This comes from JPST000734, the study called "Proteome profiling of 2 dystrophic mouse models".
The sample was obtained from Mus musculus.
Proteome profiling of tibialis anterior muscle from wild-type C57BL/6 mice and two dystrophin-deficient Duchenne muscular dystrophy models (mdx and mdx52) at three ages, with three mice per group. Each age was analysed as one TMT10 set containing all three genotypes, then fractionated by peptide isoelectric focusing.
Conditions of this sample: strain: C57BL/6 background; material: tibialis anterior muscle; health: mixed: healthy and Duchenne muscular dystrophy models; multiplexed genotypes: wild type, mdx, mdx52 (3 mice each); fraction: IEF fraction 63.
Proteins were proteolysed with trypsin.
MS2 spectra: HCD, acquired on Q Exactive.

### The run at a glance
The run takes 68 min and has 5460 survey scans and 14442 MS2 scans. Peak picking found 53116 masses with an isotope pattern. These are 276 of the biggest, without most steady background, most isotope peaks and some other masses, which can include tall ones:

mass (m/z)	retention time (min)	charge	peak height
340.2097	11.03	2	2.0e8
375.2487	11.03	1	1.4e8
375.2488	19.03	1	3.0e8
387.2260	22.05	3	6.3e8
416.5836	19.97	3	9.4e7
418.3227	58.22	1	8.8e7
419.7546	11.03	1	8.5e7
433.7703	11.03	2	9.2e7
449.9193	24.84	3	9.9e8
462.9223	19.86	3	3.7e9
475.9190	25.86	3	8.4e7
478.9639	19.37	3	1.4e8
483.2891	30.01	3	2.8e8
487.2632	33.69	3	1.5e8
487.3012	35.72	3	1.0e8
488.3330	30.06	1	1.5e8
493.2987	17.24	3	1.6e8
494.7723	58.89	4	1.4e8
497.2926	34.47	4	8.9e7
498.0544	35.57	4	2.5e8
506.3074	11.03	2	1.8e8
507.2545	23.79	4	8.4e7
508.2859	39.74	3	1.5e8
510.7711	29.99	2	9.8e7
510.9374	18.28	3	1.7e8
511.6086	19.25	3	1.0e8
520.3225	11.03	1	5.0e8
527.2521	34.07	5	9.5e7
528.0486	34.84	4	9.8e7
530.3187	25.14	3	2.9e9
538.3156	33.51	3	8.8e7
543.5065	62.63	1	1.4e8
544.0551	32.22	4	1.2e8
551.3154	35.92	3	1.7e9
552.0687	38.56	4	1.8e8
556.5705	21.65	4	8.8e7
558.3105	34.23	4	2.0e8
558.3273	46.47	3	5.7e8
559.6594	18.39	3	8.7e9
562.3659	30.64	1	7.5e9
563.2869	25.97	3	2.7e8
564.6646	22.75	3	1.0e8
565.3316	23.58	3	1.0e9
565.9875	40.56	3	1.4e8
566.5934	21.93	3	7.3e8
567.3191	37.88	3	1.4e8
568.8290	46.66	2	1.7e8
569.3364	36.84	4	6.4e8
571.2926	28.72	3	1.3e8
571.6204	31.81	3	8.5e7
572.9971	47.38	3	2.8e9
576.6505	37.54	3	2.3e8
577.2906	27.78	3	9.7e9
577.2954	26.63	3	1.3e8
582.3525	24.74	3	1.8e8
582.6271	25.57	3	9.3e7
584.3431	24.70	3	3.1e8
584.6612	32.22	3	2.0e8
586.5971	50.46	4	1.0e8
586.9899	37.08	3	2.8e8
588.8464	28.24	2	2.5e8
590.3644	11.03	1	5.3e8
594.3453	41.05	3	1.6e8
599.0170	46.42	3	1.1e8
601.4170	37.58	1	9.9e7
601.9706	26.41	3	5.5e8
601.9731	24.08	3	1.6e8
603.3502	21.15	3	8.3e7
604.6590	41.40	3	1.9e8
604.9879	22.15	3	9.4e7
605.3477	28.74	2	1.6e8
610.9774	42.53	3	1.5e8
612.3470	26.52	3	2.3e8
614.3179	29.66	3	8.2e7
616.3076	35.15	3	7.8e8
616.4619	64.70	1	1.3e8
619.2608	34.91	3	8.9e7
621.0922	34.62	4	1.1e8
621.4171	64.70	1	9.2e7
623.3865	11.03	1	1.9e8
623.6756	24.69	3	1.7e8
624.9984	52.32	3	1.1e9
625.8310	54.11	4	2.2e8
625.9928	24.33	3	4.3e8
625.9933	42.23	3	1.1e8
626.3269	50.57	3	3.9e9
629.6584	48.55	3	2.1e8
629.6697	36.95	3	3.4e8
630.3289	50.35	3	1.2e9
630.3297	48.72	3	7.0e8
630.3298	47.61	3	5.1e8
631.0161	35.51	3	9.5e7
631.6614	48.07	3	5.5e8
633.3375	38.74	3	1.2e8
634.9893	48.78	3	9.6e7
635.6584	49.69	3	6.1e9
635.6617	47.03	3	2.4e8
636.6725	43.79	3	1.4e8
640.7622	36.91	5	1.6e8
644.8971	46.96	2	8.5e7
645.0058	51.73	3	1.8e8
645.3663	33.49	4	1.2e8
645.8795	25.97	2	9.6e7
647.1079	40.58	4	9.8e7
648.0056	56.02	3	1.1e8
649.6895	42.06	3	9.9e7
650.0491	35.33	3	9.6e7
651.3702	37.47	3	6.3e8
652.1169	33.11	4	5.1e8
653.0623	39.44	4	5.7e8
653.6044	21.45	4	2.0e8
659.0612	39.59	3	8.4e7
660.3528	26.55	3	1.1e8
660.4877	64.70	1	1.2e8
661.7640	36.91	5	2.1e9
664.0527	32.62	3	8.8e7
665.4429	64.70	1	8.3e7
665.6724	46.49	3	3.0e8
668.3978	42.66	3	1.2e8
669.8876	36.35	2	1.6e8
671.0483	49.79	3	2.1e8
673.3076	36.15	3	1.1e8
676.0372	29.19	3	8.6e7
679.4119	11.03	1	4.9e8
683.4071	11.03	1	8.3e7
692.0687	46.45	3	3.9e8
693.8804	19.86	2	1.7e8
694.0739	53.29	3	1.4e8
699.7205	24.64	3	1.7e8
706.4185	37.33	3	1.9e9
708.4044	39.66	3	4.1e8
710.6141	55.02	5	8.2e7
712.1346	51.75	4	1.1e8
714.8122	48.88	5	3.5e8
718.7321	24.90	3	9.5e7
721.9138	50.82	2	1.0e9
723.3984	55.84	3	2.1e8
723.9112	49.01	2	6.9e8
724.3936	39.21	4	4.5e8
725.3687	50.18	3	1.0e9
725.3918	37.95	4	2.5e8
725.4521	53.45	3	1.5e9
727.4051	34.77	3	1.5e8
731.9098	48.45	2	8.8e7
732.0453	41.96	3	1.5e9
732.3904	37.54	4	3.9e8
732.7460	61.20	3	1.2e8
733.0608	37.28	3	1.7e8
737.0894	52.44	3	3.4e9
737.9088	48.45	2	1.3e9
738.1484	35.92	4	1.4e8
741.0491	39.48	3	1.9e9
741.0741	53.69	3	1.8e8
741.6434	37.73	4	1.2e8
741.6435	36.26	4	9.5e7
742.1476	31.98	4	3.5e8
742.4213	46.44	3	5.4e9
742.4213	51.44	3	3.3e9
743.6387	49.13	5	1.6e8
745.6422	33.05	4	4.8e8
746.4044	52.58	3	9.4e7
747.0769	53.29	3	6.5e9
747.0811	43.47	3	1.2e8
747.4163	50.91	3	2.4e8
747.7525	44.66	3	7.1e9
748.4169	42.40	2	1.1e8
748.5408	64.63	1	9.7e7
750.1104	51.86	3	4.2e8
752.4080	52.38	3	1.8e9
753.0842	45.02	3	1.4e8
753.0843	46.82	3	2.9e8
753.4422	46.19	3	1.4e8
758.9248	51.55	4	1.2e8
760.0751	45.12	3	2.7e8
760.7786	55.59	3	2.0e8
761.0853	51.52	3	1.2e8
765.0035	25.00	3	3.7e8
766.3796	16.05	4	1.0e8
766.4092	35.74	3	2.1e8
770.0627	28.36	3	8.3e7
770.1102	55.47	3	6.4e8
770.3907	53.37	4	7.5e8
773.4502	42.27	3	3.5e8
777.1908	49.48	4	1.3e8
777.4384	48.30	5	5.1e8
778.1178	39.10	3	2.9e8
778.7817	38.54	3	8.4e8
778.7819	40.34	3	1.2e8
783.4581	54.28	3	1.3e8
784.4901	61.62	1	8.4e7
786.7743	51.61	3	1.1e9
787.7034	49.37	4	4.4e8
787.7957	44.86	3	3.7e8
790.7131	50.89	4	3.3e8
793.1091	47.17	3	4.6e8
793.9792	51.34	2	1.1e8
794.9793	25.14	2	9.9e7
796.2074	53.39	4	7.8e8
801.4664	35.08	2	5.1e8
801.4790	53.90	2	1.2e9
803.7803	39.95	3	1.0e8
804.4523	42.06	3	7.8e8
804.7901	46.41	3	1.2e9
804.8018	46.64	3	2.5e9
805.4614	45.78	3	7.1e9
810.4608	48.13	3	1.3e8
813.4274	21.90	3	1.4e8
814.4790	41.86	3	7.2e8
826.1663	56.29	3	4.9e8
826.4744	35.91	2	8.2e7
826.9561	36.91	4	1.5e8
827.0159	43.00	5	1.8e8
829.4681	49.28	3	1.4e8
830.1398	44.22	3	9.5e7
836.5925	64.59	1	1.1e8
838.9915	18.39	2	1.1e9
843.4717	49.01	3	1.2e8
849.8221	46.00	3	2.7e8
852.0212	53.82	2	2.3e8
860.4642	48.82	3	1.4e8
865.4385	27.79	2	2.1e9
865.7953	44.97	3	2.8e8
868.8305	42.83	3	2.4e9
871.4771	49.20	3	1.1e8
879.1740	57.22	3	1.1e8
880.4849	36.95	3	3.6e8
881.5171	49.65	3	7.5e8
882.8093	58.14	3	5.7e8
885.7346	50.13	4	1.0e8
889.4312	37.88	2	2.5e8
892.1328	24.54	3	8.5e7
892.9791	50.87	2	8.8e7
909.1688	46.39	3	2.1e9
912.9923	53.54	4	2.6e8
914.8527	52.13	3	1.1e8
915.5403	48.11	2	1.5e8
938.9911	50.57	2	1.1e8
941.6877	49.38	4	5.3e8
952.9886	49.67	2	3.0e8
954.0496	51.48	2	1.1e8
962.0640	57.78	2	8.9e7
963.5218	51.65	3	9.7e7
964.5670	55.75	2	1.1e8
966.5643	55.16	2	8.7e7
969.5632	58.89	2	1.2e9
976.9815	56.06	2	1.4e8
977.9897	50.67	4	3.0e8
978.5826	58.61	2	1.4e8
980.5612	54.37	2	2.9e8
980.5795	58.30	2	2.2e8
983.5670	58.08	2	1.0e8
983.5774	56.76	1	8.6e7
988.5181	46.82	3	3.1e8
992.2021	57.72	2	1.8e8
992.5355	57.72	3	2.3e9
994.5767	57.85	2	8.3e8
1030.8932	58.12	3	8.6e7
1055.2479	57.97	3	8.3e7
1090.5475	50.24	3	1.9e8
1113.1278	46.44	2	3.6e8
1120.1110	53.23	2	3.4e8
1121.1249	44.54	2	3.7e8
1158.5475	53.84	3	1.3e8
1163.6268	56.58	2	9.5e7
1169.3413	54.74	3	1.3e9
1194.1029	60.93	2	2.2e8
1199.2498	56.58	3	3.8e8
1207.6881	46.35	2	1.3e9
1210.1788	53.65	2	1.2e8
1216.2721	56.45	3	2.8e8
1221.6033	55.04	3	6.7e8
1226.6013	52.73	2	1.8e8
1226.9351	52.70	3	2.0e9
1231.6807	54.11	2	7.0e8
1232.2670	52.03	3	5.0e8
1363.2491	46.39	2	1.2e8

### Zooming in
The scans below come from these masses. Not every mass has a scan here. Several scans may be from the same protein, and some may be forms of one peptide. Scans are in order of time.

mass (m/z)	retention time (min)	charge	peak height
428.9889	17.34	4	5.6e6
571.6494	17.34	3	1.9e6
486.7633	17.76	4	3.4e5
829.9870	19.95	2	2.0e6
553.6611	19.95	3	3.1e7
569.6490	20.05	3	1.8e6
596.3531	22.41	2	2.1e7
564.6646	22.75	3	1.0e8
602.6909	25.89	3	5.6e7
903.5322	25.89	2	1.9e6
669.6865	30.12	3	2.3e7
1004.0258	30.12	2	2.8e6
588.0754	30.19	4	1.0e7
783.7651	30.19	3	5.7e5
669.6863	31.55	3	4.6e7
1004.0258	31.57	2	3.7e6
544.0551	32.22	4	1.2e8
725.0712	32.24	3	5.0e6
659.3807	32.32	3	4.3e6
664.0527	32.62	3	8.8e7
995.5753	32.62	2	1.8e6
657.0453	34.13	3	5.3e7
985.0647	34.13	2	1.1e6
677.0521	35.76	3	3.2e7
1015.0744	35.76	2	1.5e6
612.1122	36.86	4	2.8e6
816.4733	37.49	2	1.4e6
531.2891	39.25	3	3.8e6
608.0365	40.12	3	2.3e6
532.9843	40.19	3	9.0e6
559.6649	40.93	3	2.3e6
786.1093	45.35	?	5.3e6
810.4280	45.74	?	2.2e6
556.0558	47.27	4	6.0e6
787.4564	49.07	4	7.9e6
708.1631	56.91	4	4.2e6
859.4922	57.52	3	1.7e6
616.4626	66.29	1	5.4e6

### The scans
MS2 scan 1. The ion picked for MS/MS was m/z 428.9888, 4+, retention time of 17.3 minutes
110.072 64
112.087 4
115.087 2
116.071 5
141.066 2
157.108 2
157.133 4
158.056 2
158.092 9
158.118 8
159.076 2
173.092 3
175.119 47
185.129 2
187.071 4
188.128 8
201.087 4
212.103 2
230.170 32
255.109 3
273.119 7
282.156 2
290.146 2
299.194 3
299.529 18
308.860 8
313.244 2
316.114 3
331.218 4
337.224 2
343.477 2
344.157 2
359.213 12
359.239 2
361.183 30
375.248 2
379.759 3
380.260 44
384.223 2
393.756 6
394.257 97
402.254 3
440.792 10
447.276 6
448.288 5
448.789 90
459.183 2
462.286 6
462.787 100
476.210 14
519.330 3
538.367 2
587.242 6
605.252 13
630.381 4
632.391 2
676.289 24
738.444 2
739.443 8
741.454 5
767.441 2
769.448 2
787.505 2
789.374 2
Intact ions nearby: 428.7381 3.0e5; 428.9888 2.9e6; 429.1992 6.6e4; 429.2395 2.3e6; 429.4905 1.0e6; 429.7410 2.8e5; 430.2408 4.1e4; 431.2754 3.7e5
Interpretation: (tmt)-EAK(tmt)HIAEDADR, probability 99%
Ions assigned:
H immonium	110.072
R-NH3 immonium	112.087
y1-H2O	157.108
internal-IA-CO	157.133
y1-NH3	158.092
internal-DA-CO	159.076
internal-AE-CO	173.092
y1	175.119
internal-IA	185.129
internal-DA	187.071
internal-AE	201.087
tag ion	230.170
y2-NH3	273.119
y2	290.146
b4+++	308.860
internal-AED	316.114
a1	331.218
y3-NH3	344.157
b1	359.213
y3	361.183
b3++	394.257
a2	402.254
y4-NH3	459.183
b4++	462.787
y4	476.210
b5++	519.330
y5-H2O	587.242
y5	605.252
y6	676.289
b3	787.505
y7	789.374

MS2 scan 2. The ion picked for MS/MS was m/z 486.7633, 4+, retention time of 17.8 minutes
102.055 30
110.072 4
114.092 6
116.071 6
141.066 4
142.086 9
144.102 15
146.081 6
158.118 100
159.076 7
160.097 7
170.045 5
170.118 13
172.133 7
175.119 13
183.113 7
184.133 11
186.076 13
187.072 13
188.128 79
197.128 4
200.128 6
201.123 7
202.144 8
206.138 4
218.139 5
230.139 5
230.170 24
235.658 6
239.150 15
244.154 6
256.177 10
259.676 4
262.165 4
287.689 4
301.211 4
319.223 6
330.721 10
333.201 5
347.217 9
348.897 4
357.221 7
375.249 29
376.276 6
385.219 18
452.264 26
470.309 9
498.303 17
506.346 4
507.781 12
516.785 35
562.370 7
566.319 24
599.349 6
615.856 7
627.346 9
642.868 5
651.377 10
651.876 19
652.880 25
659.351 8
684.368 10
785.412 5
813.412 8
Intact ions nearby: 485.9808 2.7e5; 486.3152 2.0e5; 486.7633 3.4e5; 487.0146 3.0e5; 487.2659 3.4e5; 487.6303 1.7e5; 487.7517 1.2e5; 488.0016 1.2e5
Interpretation: VRELEGEVENEQK(tmt)R, probability 99%
Ions assigned:
E immonium	102.055
y1	175.119
tag ion	230.170
b2-NH3	239.150
b2	256.177
y3++	330.721
a3	357.221
b3	385.219
y5++	452.264
a4	470.309
b4	498.303
y6-H2O++	507.781
y6++	516.785
y7++	566.319
a5	599.349
b5	627.346
y9++	659.351
b6	684.368
a7	785.412
b7	813.412

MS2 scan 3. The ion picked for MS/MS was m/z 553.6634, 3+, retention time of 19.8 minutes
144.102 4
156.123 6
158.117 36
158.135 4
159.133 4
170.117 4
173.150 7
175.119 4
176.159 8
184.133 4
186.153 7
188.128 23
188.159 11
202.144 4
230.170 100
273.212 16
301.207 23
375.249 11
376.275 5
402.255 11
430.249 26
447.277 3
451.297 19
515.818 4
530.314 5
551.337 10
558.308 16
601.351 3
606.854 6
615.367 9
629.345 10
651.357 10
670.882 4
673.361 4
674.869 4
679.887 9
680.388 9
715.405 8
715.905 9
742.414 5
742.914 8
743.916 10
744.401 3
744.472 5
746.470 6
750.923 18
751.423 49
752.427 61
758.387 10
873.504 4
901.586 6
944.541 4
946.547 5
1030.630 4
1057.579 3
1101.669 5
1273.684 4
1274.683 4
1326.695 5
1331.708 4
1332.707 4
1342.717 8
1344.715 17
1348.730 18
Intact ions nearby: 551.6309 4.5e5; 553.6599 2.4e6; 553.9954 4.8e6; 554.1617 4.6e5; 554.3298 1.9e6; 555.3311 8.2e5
Interpretation: (tmt)-AEQAEAD(-h2o)K(tmt)K(tmt), probability 90%
Ions assigned:
tag ion	230.170
a1	273.212
b1	301.207
y1	376.275
a2	402.255
b2	430.249
y4++	451.297
y5++	515.818
a3	530.314
y6++	551.337
b3	558.308
a4	601.351
y7-NH3++	606.854
y7++	615.367
b4	629.345
y8-H2O++	670.882
y8++	679.887
y8++ M+1	680.388
b5	758.387
y4	901.586
y5	1030.630
y6	1101.669

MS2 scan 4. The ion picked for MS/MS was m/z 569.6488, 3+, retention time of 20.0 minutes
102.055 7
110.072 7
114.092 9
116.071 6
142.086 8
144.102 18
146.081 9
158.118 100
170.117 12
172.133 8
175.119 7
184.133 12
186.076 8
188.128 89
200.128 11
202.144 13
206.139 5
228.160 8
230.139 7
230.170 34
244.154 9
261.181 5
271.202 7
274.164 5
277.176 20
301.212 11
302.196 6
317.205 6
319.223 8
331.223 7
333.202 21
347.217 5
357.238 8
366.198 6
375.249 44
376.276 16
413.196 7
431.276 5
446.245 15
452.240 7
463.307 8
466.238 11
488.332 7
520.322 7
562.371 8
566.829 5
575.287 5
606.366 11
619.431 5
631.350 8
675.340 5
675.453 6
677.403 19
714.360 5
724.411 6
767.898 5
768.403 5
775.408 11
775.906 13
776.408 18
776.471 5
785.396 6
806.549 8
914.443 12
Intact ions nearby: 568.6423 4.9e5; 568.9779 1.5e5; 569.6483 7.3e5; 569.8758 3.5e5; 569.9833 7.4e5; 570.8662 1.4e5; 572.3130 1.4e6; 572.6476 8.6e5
Interpretation: (tmt)-SEERAEVAE(me)SK(tmt), probability 90%
Ions assigned:
E immonium	102.055
tag ion	230.170
b1	317.205
b4++	366.198
y1	376.276
b2	446.245
y2	463.307
b6++	466.238
y8++	566.829
b3	575.287
y3	606.366
y9++	631.350
y4	677.403
b4-NH3	714.360
y5	776.471
b5-NH3	785.396
b6-NH3	914.443

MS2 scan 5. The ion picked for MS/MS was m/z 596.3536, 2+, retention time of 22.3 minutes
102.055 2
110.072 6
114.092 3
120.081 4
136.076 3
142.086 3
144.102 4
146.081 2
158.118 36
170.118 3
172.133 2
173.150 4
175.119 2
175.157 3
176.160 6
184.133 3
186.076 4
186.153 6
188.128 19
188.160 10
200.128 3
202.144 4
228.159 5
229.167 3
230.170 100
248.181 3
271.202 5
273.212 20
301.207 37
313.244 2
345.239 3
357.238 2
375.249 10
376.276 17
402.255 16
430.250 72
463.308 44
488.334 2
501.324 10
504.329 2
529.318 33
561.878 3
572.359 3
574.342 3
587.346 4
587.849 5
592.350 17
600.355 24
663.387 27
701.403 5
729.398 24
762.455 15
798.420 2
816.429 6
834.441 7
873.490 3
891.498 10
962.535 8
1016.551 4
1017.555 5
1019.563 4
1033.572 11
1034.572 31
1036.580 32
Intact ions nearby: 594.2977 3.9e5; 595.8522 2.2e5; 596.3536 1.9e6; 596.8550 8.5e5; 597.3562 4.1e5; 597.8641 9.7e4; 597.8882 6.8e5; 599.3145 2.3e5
Interpretation: (tmt)-AEVAESK(tmt), probability 99%
Ions assigned:
E immonium	102.055
tag ion	230.170
a1	273.212
b1	301.207
y1	376.276
a2	402.255
b2	430.250
y2	463.308
a3	501.324
b3	529.318
a4	572.359
y3-H2O	574.342
precursor-H2O++	587.346
precursor-H2O++ M+1	587.849
y3	592.350
b4	600.355
y4	663.387
a5	701.403
b5	729.398
y5	762.455
b6-H2O	798.420
b6	816.429
y6-H2O	873.490
y6	891.498

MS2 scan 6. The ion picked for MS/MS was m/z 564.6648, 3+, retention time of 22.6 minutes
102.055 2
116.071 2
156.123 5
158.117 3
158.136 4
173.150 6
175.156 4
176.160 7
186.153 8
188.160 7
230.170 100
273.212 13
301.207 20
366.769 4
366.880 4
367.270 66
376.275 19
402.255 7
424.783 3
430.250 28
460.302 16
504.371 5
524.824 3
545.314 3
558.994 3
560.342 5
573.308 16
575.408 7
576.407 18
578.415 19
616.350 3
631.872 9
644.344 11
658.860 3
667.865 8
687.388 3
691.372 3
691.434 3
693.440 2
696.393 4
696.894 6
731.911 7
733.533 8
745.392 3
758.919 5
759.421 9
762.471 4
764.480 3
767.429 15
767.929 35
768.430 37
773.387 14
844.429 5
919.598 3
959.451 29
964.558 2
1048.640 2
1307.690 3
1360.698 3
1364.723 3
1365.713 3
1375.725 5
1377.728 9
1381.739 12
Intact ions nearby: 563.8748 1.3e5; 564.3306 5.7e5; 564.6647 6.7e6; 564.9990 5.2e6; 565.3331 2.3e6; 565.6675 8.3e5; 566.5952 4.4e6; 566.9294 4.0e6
Interpretation: no confident match

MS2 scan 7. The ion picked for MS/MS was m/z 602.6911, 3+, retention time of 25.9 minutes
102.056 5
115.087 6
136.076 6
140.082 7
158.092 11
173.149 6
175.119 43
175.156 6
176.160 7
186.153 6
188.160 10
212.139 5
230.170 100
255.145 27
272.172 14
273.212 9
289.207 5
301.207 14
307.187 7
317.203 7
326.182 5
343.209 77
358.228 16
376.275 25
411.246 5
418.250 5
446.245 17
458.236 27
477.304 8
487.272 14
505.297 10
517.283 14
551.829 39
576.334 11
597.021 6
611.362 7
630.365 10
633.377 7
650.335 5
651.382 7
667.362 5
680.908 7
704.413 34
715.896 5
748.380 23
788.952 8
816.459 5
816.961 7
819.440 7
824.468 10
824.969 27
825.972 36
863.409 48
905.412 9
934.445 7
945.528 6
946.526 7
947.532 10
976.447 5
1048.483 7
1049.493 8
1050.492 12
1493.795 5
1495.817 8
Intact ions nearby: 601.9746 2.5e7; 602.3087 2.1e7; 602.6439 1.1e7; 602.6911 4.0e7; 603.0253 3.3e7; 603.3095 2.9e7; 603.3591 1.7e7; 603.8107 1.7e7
Interpretation: (tmt)-SEALK(tmt)DAQEK(tmt), probability 99%
Ions assigned:
E immonium	102.056
tag ion	230.170
a1	289.207
b1	317.203
y1	376.275
a2	418.250
b2	446.245
b3	517.283
b6++	551.829
b4	630.365
y3	633.377
b8++	651.382
y8++	680.908
y4	704.413
b9++	715.896
y5	819.440

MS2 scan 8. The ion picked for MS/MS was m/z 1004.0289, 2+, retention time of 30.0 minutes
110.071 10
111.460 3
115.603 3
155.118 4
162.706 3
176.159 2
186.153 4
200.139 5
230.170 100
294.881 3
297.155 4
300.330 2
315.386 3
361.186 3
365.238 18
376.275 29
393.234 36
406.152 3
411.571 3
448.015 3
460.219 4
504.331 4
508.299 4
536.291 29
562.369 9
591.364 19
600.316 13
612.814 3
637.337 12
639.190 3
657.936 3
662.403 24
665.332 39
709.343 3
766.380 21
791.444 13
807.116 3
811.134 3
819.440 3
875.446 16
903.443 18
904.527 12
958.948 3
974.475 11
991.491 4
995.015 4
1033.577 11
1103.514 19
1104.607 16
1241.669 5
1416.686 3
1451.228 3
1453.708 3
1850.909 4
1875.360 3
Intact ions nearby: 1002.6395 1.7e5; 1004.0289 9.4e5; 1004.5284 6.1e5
Interpretation: (tmt)-YE(me)ETHAELEASQK(tmt), probability 90%
Ions assigned:
H immonium	110.071
tag ion	230.170
a1	365.238
y1	376.275
b1	393.234
y2	504.331
a2	508.299
b2	536.291
y3	591.364
a3	637.337
y4	662.403
b3	665.332
b4	766.380
y5	791.444
a5	875.446
b5	903.443
y6	904.527
b6	974.475
precursor-H2O++	995.015
y7	1033.577
b7	1103.514
y8	1104.607
y9	1241.669
b10	1416.686

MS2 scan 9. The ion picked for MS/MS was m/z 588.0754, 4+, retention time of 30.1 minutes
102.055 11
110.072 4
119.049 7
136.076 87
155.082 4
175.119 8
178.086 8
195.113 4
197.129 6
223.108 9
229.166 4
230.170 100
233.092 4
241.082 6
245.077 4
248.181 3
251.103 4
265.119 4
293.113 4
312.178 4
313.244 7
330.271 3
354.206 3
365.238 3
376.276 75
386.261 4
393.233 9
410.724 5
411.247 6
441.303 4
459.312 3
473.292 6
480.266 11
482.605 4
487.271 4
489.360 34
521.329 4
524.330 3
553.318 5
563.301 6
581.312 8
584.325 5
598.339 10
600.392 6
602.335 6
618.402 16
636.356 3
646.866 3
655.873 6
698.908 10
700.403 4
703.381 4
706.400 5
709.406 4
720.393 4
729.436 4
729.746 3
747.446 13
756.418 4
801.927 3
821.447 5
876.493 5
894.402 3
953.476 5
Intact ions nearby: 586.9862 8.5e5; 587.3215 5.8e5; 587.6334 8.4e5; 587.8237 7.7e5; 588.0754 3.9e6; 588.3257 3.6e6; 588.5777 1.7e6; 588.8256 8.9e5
Interpretation: YSTK(tmt)EDK(tmt)YEEEIK(tmt), probability 99%
Ions assigned:
E immonium	102.055
Y immonium	136.076
a2	223.108
tag ion	230.170
b2-H2O	233.092
internal-ED	245.077
b2	251.103
internal-YE-CO	265.119
internal-YE	293.113
y1	376.276
b5-H2O++	410.724
internal-TK(tmt)-H2O	441.303
internal-TK(tmt)	459.312
internal-DK(tmt)	473.292
y2	489.360
internal-K(tmt)Y	521.329
internal-K(tmt)ED-H2O	584.325
y3-H2O	600.392
internal-K(tmt)ED	602.335
y3	618.402
internal-DK(tmt)Y	636.356
b7-H2O++	646.866
b7++	655.873
y7++	698.908
y11+++	700.403
internal-TK(tmt)ED	703.381
b4	709.406
y4-H2O	729.436
y4	747.446
y8++	756.418
b9++	801.927
y5	876.493
b6	953.476

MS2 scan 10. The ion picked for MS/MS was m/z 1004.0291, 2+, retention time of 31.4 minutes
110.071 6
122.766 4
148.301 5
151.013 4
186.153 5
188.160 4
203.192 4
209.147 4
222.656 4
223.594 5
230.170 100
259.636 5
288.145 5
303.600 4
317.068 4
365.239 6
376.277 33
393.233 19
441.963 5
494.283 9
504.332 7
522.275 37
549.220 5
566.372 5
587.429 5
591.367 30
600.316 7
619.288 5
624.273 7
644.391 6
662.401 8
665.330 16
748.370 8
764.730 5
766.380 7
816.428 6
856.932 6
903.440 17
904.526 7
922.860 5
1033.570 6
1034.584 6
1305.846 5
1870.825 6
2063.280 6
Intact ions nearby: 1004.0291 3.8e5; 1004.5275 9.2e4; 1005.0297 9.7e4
The same precursor as scan 8. A modification may sit on another residue here, which would move the fragments between the two sites. Recurring here: that scan's b4, b5, y1, y2, y3, y4, y6 and y7.
Interpretation: (tmt)-YEE(me)THAELEASQK(tmt), probability 90%
Ions assigned:
H immonium	110.071
tag ion	230.170
a1	365.239
y1	376.277
b1	393.233
a2	494.283
y2	504.332
b2	522.275
y3	591.367
y4-H2O	644.391
y4	662.401
b3	665.330
b4-H2O	748.370
b4	766.380
b5	903.440
y6	904.526
y7	1033.570

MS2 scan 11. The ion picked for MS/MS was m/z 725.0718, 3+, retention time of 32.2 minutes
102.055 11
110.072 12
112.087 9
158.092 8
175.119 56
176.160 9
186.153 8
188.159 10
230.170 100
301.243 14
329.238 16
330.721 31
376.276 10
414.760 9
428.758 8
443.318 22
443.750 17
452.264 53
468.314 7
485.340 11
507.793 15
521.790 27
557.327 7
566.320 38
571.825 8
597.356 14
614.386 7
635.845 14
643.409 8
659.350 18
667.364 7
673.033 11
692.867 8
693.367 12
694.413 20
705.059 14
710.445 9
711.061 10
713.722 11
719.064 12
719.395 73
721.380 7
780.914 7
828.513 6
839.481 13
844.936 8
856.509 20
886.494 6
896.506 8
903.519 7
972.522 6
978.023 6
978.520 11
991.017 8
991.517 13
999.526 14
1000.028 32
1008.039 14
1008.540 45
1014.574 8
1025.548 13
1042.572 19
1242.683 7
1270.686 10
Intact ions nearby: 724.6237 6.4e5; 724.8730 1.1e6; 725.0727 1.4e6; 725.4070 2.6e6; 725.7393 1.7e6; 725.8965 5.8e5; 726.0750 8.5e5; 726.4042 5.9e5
Against scan 2, this peptide measures about 229.17 Da heavier. Recurring here: scan 2's y1, y3++, y5++, y7++ and y9++. Moved by the same mass: that scan's b2 to 485.340, b3 to 614.386, b5 to 856.509, b7 to 1042.572.
Interpretation: (tmt)-VRELEGEVENEQK(tmt)R, probability 99%
Ions assigned:
E immonium	102.055
R-NH3 immonium	112.087
y1-NH3	158.092
y1	175.119
tag ion	230.170
a1	301.243
b1	329.238
y3++	330.721
b5++	428.758
y5-NH3++	443.750
y5++	452.264
b2-NH3	468.314
b2	485.340
b7++	521.790
y7++	566.320
b3-NH3	597.356
b3	614.386
b9++	635.845
y3-NH3	643.409
y9++	659.350
b10++	692.867
b10++ M+1	693.367
b4-NH3	710.445
precursor-H2O+++	719.064
precursor-NH3+++	719.395
a5	828.513
b5-NH3	839.481
y12++	844.936
b5	856.509
y5-NH3	886.494
b6-NH3	896.506
y5	903.519
a7	1014.574
b7-NH3	1025.548
b7	1042.572
a9	1242.683
b9	1270.686

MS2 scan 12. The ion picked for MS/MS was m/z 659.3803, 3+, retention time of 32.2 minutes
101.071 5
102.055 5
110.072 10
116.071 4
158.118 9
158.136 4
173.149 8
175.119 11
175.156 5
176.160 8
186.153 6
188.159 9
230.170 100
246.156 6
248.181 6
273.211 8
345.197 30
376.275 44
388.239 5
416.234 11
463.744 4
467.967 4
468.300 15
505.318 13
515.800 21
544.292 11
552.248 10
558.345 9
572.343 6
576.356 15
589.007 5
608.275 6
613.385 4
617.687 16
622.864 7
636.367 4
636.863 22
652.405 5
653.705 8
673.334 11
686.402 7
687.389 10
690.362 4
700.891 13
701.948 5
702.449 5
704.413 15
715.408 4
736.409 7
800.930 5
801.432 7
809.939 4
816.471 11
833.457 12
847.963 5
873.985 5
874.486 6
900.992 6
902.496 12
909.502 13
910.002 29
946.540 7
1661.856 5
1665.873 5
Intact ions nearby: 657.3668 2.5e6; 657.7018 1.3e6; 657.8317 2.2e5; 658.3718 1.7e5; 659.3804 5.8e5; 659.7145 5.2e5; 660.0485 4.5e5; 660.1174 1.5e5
Interpretation: (tmt)-DAQEK(tmt)LEQAEK(tmt), probability 99%
Ions assigned:
Q immonium	101.071
E immonium	102.055
tag ion	230.170
b1	345.197
y1	376.275
a2	388.239
b2	416.234
y2	505.318
b5++	515.800
b3	544.292
y3-H2O	558.345
b6++	572.343
y3	576.356
b7++	636.863
y7++	652.405
precursor-NH3+++	653.705
b4	673.334
y4-H2O	686.402
y4-NH3	687.389
b8++	700.891
y4	704.413
b9++	736.409
b10++	800.930
b10++ M+1	801.432
y10++	816.471
y5	833.457
y6	946.540

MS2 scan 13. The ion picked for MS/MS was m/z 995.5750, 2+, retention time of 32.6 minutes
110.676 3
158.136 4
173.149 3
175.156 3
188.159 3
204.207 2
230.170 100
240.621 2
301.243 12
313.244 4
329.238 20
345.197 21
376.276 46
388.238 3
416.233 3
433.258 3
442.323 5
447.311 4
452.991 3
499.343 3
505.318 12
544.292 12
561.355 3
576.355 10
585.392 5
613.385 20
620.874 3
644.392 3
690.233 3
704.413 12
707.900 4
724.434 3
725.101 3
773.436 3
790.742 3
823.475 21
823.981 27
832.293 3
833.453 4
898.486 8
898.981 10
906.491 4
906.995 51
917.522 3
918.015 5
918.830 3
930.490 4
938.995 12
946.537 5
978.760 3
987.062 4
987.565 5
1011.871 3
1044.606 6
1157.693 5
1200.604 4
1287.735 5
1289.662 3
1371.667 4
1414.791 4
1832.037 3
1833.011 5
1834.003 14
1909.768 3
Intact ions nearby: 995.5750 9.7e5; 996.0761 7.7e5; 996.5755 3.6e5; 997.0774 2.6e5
Compared with scan 12, this peptide measures about 14.02 Da heavier. The peaks in common include that scan's b2, b3, y1, y2, y3, y4, y5 and y6. Shifted by that mass, divided by the ion's charge: scan 12's b8++ to 707.900, y10++ to 823.475.
Interpretation: (tmt)-DAQE(me)K(tmt)LEQAEK(tmt), probability 90%
Ions assigned:
tag ion	230.170
b1	345.197
y1	376.276
a2	388.238
b2	416.233
y2	505.318
b3	544.292
y3	576.355
y4	704.413
b8++	707.900
y10++	823.475
y10++ M+1	823.981
y5	833.453
y6	946.537
precursor-NH3++	987.062
precursor-NH3++ M+1	987.565
b5	1044.606
b6	1157.693
b8	1414.791

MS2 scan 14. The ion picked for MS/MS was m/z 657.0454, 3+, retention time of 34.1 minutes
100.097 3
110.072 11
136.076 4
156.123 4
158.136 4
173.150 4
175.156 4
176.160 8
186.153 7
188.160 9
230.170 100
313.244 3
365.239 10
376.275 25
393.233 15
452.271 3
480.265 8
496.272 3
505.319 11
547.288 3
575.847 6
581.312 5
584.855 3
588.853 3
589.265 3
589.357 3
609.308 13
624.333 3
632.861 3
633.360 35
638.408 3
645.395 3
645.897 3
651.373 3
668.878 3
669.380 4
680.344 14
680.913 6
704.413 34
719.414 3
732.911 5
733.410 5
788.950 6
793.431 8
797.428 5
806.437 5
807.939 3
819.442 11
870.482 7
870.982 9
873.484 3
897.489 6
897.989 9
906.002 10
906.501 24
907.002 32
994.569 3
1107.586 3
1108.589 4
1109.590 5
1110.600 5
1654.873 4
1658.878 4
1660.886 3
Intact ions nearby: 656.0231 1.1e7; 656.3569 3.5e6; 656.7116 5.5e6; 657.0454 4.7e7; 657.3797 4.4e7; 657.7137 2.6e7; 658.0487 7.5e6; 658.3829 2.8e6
Relative to scan 7, this peptide measures about 163.06 Da heavier. The peaks in common include that scan's y1, y4, y5 and y8++. Moved by the same mass, divided by the ion's charge: that scan's b1 to 480.265 (b2 here), b2 to 609.308 (b3 here), b3 to 680.344 (b4 here), b4 to 793.431 (b5 here), b6++ to 633.360 (b7++ here).
Interpretation: (tmt)-YSEALK(tmt)DAQEK(tmt), probability 99%
Ions assigned:
Y immonium	136.076
tag ion	230.170
a1	365.239
y1	376.275
b1	393.233
a2	452.271
b2	480.265
y2	505.319
b6++	575.847
a3	581.312
y6++	588.853
y6++ M+1	589.357
b3	609.308
b7++	633.360
y7++	645.395
y7++ M+1	645.897
precursor-NH3+++	651.373
b8++	668.878
b4	680.344
y8++	680.913
y4	704.413
b9++	732.911
b9++ M+1	733.410
y10++	788.950
b5	793.431
b10++	797.428
y5	819.442

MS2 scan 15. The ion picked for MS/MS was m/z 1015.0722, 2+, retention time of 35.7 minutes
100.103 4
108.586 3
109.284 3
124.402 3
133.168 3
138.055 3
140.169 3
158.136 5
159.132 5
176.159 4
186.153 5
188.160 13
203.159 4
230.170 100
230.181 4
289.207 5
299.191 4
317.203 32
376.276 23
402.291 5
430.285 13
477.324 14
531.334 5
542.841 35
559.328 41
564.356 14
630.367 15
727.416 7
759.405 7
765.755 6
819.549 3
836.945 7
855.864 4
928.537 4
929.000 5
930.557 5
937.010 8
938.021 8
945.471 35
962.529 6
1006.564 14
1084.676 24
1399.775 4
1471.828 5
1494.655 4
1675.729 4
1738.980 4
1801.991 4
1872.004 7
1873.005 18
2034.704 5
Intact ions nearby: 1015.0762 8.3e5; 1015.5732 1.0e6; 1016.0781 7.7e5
Interpretation: (tmt)-SLEAQ(deam)ADK(tmt)YSTK(tmt), probability 99%
Ions assigned:
tag ion	230.170
a1	289.207
b1	317.203
y1	376.276
a2	402.291
b2	430.285
y2	477.324
a3	531.334
b3	559.328
y3	564.356
b4	630.367
y4	727.416
b5	759.405
b7	945.471
precursor-NH3++	1006.564
y5	1084.676
y8	1399.775

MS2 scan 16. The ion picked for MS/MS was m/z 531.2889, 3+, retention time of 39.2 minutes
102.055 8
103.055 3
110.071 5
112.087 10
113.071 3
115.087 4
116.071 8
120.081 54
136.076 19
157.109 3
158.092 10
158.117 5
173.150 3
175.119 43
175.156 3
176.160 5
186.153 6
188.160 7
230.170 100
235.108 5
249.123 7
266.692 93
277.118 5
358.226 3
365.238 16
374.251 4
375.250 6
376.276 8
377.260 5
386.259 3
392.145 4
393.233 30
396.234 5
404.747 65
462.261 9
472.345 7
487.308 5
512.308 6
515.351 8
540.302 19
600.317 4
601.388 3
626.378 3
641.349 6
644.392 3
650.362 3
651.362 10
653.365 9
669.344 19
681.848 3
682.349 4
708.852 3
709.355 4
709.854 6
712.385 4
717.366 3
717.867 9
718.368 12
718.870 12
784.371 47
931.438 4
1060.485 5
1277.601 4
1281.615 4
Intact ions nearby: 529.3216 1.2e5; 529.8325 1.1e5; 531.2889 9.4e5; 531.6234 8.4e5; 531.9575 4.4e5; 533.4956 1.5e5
Interpretation: (tmt)-YFEDFEK(tmt)R, probability 99%
Ions assigned:
E immonium	102.055
R-NH3 immonium	112.087
F immonium	120.081
Y immonium	136.076
y1-H2O	157.109
y1-NH3	158.092
y1	175.119
tag ion	230.170
internal-FE-CO	249.123
y2++	266.692
internal-FE	277.118
a1	365.238
internal-FED	392.145
b1	393.233
y4-NH3++	396.234
y4++	404.747
y5++	462.261
internal-EK(tmt)	487.308
a2	512.308
y2-NH3	515.351
b2	540.302
y7++	600.317
a3	641.349
y3-NH3	644.392
b3	669.344
b4	784.371
b5	931.438
b6	1060.485

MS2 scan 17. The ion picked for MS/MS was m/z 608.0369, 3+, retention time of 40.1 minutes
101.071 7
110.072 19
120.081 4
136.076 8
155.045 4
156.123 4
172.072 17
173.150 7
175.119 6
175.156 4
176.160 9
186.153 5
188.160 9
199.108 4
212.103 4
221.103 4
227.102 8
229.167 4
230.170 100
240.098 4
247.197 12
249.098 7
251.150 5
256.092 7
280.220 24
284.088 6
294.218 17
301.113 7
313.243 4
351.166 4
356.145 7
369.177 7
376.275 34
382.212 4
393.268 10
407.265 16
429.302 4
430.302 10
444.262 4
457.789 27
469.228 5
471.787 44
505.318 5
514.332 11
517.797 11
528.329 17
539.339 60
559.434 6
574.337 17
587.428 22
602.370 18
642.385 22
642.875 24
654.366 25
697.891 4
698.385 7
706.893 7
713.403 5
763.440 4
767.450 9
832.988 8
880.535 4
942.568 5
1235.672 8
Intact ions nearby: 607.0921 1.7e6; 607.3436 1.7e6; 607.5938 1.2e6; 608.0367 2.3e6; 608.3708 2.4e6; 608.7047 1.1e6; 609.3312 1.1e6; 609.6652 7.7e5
Interpretation: (tmt)-K(tmt)PEELIDYK(tmt), probability 99%
Ions assigned:
Y immonium	136.076
tag ion	230.170
b1++	294.218
internal-PEE	356.145
y1	376.275
b3++	407.265
internal-PEEL	469.228
b4++	471.787
b5++	528.329
y2	539.339
a1	559.434
b1	587.428
b7++	642.385
y3	654.366
y4	767.450
y5	880.535
b4	942.568
y8	1235.672

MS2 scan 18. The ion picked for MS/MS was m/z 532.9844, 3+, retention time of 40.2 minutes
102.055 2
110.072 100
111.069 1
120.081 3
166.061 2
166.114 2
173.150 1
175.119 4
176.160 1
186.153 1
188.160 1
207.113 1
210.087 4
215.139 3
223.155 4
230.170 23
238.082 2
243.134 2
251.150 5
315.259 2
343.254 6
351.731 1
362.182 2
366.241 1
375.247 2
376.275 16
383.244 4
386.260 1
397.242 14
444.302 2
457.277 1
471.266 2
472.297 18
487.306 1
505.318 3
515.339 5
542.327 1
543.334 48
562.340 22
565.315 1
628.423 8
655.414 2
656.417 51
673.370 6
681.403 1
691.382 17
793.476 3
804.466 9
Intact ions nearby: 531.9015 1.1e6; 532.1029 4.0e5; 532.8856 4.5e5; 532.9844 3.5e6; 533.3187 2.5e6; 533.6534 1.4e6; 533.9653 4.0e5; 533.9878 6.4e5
Interpretation: (tmt)-LQ(deam)AIHLEGEK(tmt), probability 99%
Ions assigned:
E immonium	102.055
H immonium	110.072
internal-LE-CO	215.139
internal-IH-CO	223.155
tag ion	230.170
internal-LE	243.134
internal-IH	251.150
a1	315.259
b1	343.254
y1	376.275
b5++	397.242
a2	444.302
y6++	471.266
b2	472.297
y2-H2O	487.306
y2	505.318
a3	515.339
b3	543.334
y3	562.340
a4	628.423
b4	656.417
y4-H2O	673.370
y4	691.382
b5	793.476
y5	804.466

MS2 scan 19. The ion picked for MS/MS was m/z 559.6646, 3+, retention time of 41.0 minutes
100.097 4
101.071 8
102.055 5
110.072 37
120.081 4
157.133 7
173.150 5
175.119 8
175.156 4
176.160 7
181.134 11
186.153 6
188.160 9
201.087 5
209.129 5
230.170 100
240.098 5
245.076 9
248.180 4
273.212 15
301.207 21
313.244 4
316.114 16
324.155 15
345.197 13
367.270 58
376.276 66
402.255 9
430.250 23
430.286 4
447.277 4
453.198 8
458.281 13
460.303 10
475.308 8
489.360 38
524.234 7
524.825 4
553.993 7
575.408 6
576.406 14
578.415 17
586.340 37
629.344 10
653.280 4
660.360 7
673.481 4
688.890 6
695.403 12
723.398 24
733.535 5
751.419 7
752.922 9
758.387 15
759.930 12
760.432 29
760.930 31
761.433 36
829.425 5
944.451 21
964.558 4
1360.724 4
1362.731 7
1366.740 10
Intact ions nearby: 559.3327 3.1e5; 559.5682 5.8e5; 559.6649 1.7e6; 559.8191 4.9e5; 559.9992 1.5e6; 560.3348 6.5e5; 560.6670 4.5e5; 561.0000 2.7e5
Compared with scan 3, this peptide measures about 18.00 Da heavier. Recurring here: scan 3's b1, b2, b4, b5 and y1. Moved by the same mass, divided by the ion's charge: scan 3's y4++ to 460.303, y5++ to 524.825, y8++ to 688.890.
Interpretation: (tmt)-AEQAEADK(tmt)K(tmt), probability 99%
Ions assigned:
Q immonium	101.071
E immonium	102.055
tag ion	230.170
a1	273.212
b1	301.207
internal-EAD	316.114
y2++	367.270
y1	376.276
a2	402.255
b2	430.250
y4++	460.303
y5++	524.825
precursor-NH3+++	553.993
b4	629.344
y8++	688.890
y2	733.535
b5	758.387
b6	829.425
b7	944.451

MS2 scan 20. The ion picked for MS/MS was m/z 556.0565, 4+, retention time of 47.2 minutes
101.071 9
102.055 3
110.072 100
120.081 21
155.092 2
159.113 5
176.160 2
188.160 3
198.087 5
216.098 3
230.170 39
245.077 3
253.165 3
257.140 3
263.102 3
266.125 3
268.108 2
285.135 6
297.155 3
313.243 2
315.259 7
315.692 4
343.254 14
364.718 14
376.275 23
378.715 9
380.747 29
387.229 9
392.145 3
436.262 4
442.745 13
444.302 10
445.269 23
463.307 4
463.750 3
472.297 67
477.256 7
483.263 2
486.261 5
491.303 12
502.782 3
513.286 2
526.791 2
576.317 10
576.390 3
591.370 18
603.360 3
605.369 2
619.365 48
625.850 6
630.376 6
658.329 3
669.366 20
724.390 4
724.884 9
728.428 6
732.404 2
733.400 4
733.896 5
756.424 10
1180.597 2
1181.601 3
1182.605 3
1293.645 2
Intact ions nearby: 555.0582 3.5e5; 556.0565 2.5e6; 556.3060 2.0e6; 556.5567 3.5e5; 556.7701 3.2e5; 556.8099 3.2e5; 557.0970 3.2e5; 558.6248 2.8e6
Interpretation: (tmt)-LEFHQSVFDELRDK(tmt), probability 99%
Ions assigned:
Q immonium	101.071
E immonium	102.055
H immonium	110.072
F immonium	120.081
internal-QS-H2O	198.087
internal-QS	216.098
tag ion	230.170
internal-DE	245.077
internal-FH-CO	257.140
internal-FD	263.102
internal-HQ	266.125
internal-FH	285.135
a1	315.259
y3-NH3++	315.692
b1	343.254
y1	376.275
b4++	378.715
y4++	380.747
internal-FDE	392.145
y5-H2O++	436.262
b5++	442.745
a2	444.302
y5++	445.269
b2	472.297
b6-H2O++	477.256
b6++	486.261
y2	491.303
y6++	502.782
b7-H2O++	526.791
y7++	576.317
a3	591.370
b3	619.365
y8++	625.850
y3-NH3	630.376
b9-NH3++	658.329
y9++	669.366
y10-H2O++	724.390
y10-NH3++	724.884
a4	728.428
y10++	733.400
y10++ M+1	733.896
b4	756.424

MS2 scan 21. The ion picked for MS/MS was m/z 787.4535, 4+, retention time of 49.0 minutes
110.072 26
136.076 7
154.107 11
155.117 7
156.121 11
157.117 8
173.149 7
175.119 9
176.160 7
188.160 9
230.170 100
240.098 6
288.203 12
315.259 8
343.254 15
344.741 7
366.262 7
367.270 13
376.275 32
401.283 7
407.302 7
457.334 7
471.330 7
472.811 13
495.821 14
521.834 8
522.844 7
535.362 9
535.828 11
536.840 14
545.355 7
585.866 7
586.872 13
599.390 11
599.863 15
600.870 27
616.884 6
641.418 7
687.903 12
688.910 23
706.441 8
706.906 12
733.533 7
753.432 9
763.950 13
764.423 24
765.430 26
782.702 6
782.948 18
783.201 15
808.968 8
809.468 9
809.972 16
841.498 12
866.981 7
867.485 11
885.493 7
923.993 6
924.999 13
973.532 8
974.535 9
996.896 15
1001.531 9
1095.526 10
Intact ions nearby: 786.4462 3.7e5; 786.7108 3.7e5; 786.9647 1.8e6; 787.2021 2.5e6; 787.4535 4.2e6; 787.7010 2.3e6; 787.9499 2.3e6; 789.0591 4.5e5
Interpretation: (tmt)-IK(tmt)LEQQ(deam)VDDLEGSLEQEK(tmt)K(tmt), probability 45%; else (tmt)-IK(tmt)LEQ(deam)QVDDLEGSLEQEK(tmt)K(tmt), probability 40%; else (tmt)-IK(tmt)LEQQVDDLEGSLEQEK(tmt)K(tmt) picked at isotope +1, probability 10%
Ions assigned for the first candidate:
tag ion	230.170
a1	315.259
b1	343.254
y2++	367.270
y1	376.275
b3++	407.302
y4++	495.821
y6++	616.884
y8++	688.910
y2	733.533
y9++	753.432
precursor-H2O++++	782.948
precursor-NH3++++	783.201
y10++	809.972
y11++	867.485
y12++	924.999
y13++	974.535

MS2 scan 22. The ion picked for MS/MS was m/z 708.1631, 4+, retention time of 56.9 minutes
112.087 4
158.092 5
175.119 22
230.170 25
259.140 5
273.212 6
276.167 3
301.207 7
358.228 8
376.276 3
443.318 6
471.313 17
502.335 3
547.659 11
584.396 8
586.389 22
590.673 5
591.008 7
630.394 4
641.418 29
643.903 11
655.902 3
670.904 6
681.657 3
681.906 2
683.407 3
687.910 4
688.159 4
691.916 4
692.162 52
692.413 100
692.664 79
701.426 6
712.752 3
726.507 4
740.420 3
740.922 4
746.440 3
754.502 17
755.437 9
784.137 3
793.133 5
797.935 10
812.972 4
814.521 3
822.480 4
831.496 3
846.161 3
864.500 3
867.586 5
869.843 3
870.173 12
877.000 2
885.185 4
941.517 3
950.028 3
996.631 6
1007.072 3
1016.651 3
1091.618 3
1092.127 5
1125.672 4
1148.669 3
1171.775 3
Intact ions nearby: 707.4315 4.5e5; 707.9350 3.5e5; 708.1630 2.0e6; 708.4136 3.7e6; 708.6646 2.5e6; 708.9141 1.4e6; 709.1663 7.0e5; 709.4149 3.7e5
Interpretation: (tmt)-AGLLGLLEEM(ox)RDDK(tmt)LAQLITR, probability 99%
Ions assigned:
R-NH3 immonium	112.087
y1-NH3	158.092
y1	175.119
tag ion	230.170
y2-NH3	259.140
a1	273.212
y2	276.167
b1	301.207
b2	358.228
a3	443.318
b3	471.313
y4	502.335
b4	584.396
y8++	586.389
y5	630.394
b5	641.418
y9++	643.903
precursor-CH4SO++++	692.162
y10-H2O++	692.413
y6	701.426
a6	726.507
b6	754.502
y7	814.521
b7	867.586
b8	996.631
b16-H2O++	1091.618
b16-H2O++ M+1	1092.127
b9	1125.672
y8	1171.775

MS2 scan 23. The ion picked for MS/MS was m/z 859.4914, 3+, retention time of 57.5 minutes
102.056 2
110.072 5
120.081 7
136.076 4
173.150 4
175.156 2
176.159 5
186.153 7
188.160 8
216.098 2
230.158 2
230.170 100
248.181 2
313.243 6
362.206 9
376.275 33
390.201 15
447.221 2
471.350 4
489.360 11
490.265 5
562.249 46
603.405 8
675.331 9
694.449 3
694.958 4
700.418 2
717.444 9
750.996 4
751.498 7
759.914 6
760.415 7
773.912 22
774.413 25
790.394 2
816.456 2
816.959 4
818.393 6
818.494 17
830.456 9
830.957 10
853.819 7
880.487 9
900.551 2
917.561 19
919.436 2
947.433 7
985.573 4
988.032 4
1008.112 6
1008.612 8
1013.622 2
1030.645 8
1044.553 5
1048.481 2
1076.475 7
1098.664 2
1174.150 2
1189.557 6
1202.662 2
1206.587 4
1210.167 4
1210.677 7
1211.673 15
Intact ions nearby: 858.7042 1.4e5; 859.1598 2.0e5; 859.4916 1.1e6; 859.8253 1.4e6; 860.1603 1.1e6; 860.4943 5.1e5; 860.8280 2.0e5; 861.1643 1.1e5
Interpretation: (tmt)-C(cam)GDLE(me)EELK(tmt)IVTNNLK(tmt), probability 85%
Ions assigned:
E immonium	102.056
internal-TN	216.098
tag ion	230.170
a1	362.206
y1	376.275
b1	390.201
b2	447.221
y2-H2O	471.350
y2	489.360
b3	562.249
y3	603.405
b4	675.331
y8++	694.449
y4-NH3	700.418
y4	717.444
y9++	750.996
y9++ M+1	751.498
b9++	773.912
b9++ M+1	774.413
a5	790.394
b5	818.393
y5	818.494
b10++	830.456
b10++ M+1	830.957
precursor-NH3+++	853.819
y6	917.561
a6	919.436
b6	947.433
y13++	1008.112
y13++ M+1	1008.612
y7-NH3	1013.622
y7	1030.645
b14++	1044.553
a7	1048.481
b7	1076.475
b8	1189.557

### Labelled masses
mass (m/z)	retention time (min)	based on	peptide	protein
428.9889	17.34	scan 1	(tmt)-EAK(tmt)HIAEDADR	Tpm1
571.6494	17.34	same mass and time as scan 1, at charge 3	(tmt)-EAK(tmt)HIAEDADR	Tpm1
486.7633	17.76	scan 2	VRELEGEVENEQK(tmt)R	Myh1 (or a close relative)
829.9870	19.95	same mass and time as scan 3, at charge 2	(tmt)-AEQAEAD(-h2o)K(tmt)K(tmt)	Tpm1 (or a close relative)
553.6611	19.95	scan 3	(tmt)-AEQAEAD(-h2o)K(tmt)K(tmt)	Tpm1 (or a close relative)
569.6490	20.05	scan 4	(tmt)-SEERAEVAE(me)SK(tmt)	Tpm2
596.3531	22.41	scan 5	(tmt)-AEVAESK(tmt)	Tpm2
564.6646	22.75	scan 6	not assigned	-
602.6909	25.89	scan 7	(tmt)-SEALK(tmt)DAQEK(tmt)	Tpm1 (or a close relative)
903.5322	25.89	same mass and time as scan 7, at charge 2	(tmt)-SEALK(tmt)DAQEK(tmt)	Tpm1 (or a close relative)
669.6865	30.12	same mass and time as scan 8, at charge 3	(tmt)-YE(me)ETHAELEASQK(tmt)	Myh1 (or a close relative)
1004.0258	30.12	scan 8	(tmt)-YE(me)ETHAELEASQK(tmt)	Myh1 (or a close relative)
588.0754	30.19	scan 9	YSTK(tmt)EDK(tmt)YEEEIK(tmt)	Tpm2
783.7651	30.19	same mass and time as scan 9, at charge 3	YSTK(tmt)EDK(tmt)YEEEIK(tmt)	Tpm2
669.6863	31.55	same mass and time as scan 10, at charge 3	(tmt)-YEE(me)THAELEASQK(tmt)	Myh1 (or a close relative)
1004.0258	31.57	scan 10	(tmt)-YEE(me)THAELEASQK(tmt)	Myh1 (or a close relative)
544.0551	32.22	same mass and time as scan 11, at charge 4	(tmt)-VRELEGEVENEQK(tmt)R	Myh1 (or a close relative)
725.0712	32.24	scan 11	(tmt)-VRELEGEVENEQK(tmt)R	Myh1 (or a close relative)
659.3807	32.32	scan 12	(tmt)-DAQEK(tmt)LEQAEK(tmt)	Tpm2
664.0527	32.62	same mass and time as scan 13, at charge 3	(tmt)-DAQE(me)K(tmt)LEQAEK(tmt)	Tpm2
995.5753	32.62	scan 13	(tmt)-DAQE(me)K(tmt)LEQAEK(tmt)	Tpm2
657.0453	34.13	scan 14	(tmt)-YSEALK(tmt)DAQEK(tmt)	Tpm1 (or a close relative)
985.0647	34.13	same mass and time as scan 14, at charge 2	(tmt)-YSEALK(tmt)DAQEK(tmt)	Tpm1 (or a close relative)
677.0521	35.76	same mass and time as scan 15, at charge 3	(tmt)-SLEAQ(deam)ADK(tmt)YSTK(tmt)	Tpm2
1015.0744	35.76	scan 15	(tmt)-SLEAQ(deam)ADK(tmt)YSTK(tmt)	Tpm2
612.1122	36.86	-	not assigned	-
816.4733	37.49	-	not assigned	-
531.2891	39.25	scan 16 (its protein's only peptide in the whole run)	(tmt)-YFEDFEK(tmt)R	Polb (rests on one peptide)
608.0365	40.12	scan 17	(tmt)-K(tmt)PEELIDYK(tmt)	Nme2
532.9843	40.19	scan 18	(tmt)-LQ(deam)AIHLEGEK(tmt)	Myom2
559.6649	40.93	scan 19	(tmt)-AEQAEADK(tmt)K(tmt)	Tpm1 (or a close relative)
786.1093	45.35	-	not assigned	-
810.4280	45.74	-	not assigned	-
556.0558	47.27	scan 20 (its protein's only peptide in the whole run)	(tmt)-LEFHQSVFDELRDK(tmt)	Nelfb (rests on one peptide)
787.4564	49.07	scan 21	(tmt)-IK(tmt)LEQQ(deam)VDDLEGSLEQEK(tmt)K(tmt) (modification uncertain)	Myh1 (or a close relative)
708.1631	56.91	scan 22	(tmt)-AGLLGLLEEM(ox)RDDK(tmt)LAQLITR	Myh1 (or a close relative)
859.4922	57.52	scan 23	(tmt)-C(cam)GDLE(me)EELK(tmt)IVTNNLK(tmt)	Tpm2
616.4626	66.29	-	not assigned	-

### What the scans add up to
- Scans 1, 3, 7, 14 and 19: 4 peptides of Tropomyosin alpha-1 chain (Tpm1, P58771). These scans cover residues 22-30, 60-70 and 150-160 of its 284 residues. 3 of the peptides could also come from a close relative.
- Scans 2, 8, 10, 11, 21 and 22: 4 peptides of Myosin-1 (Myh1, Q5SX40). These scans cover residues 774-794, 1032-1050, 1467-1479 and 1826-1839 of its 1942 residues. Each could also come from a close relative.
- Scans 4, 5, 9, 12, 13, 15 and 23: 6 peptides of Tropomyosin beta chain (Tpm2, P58774). These scans cover residues 66-76 and 179-226 of its 284 residues.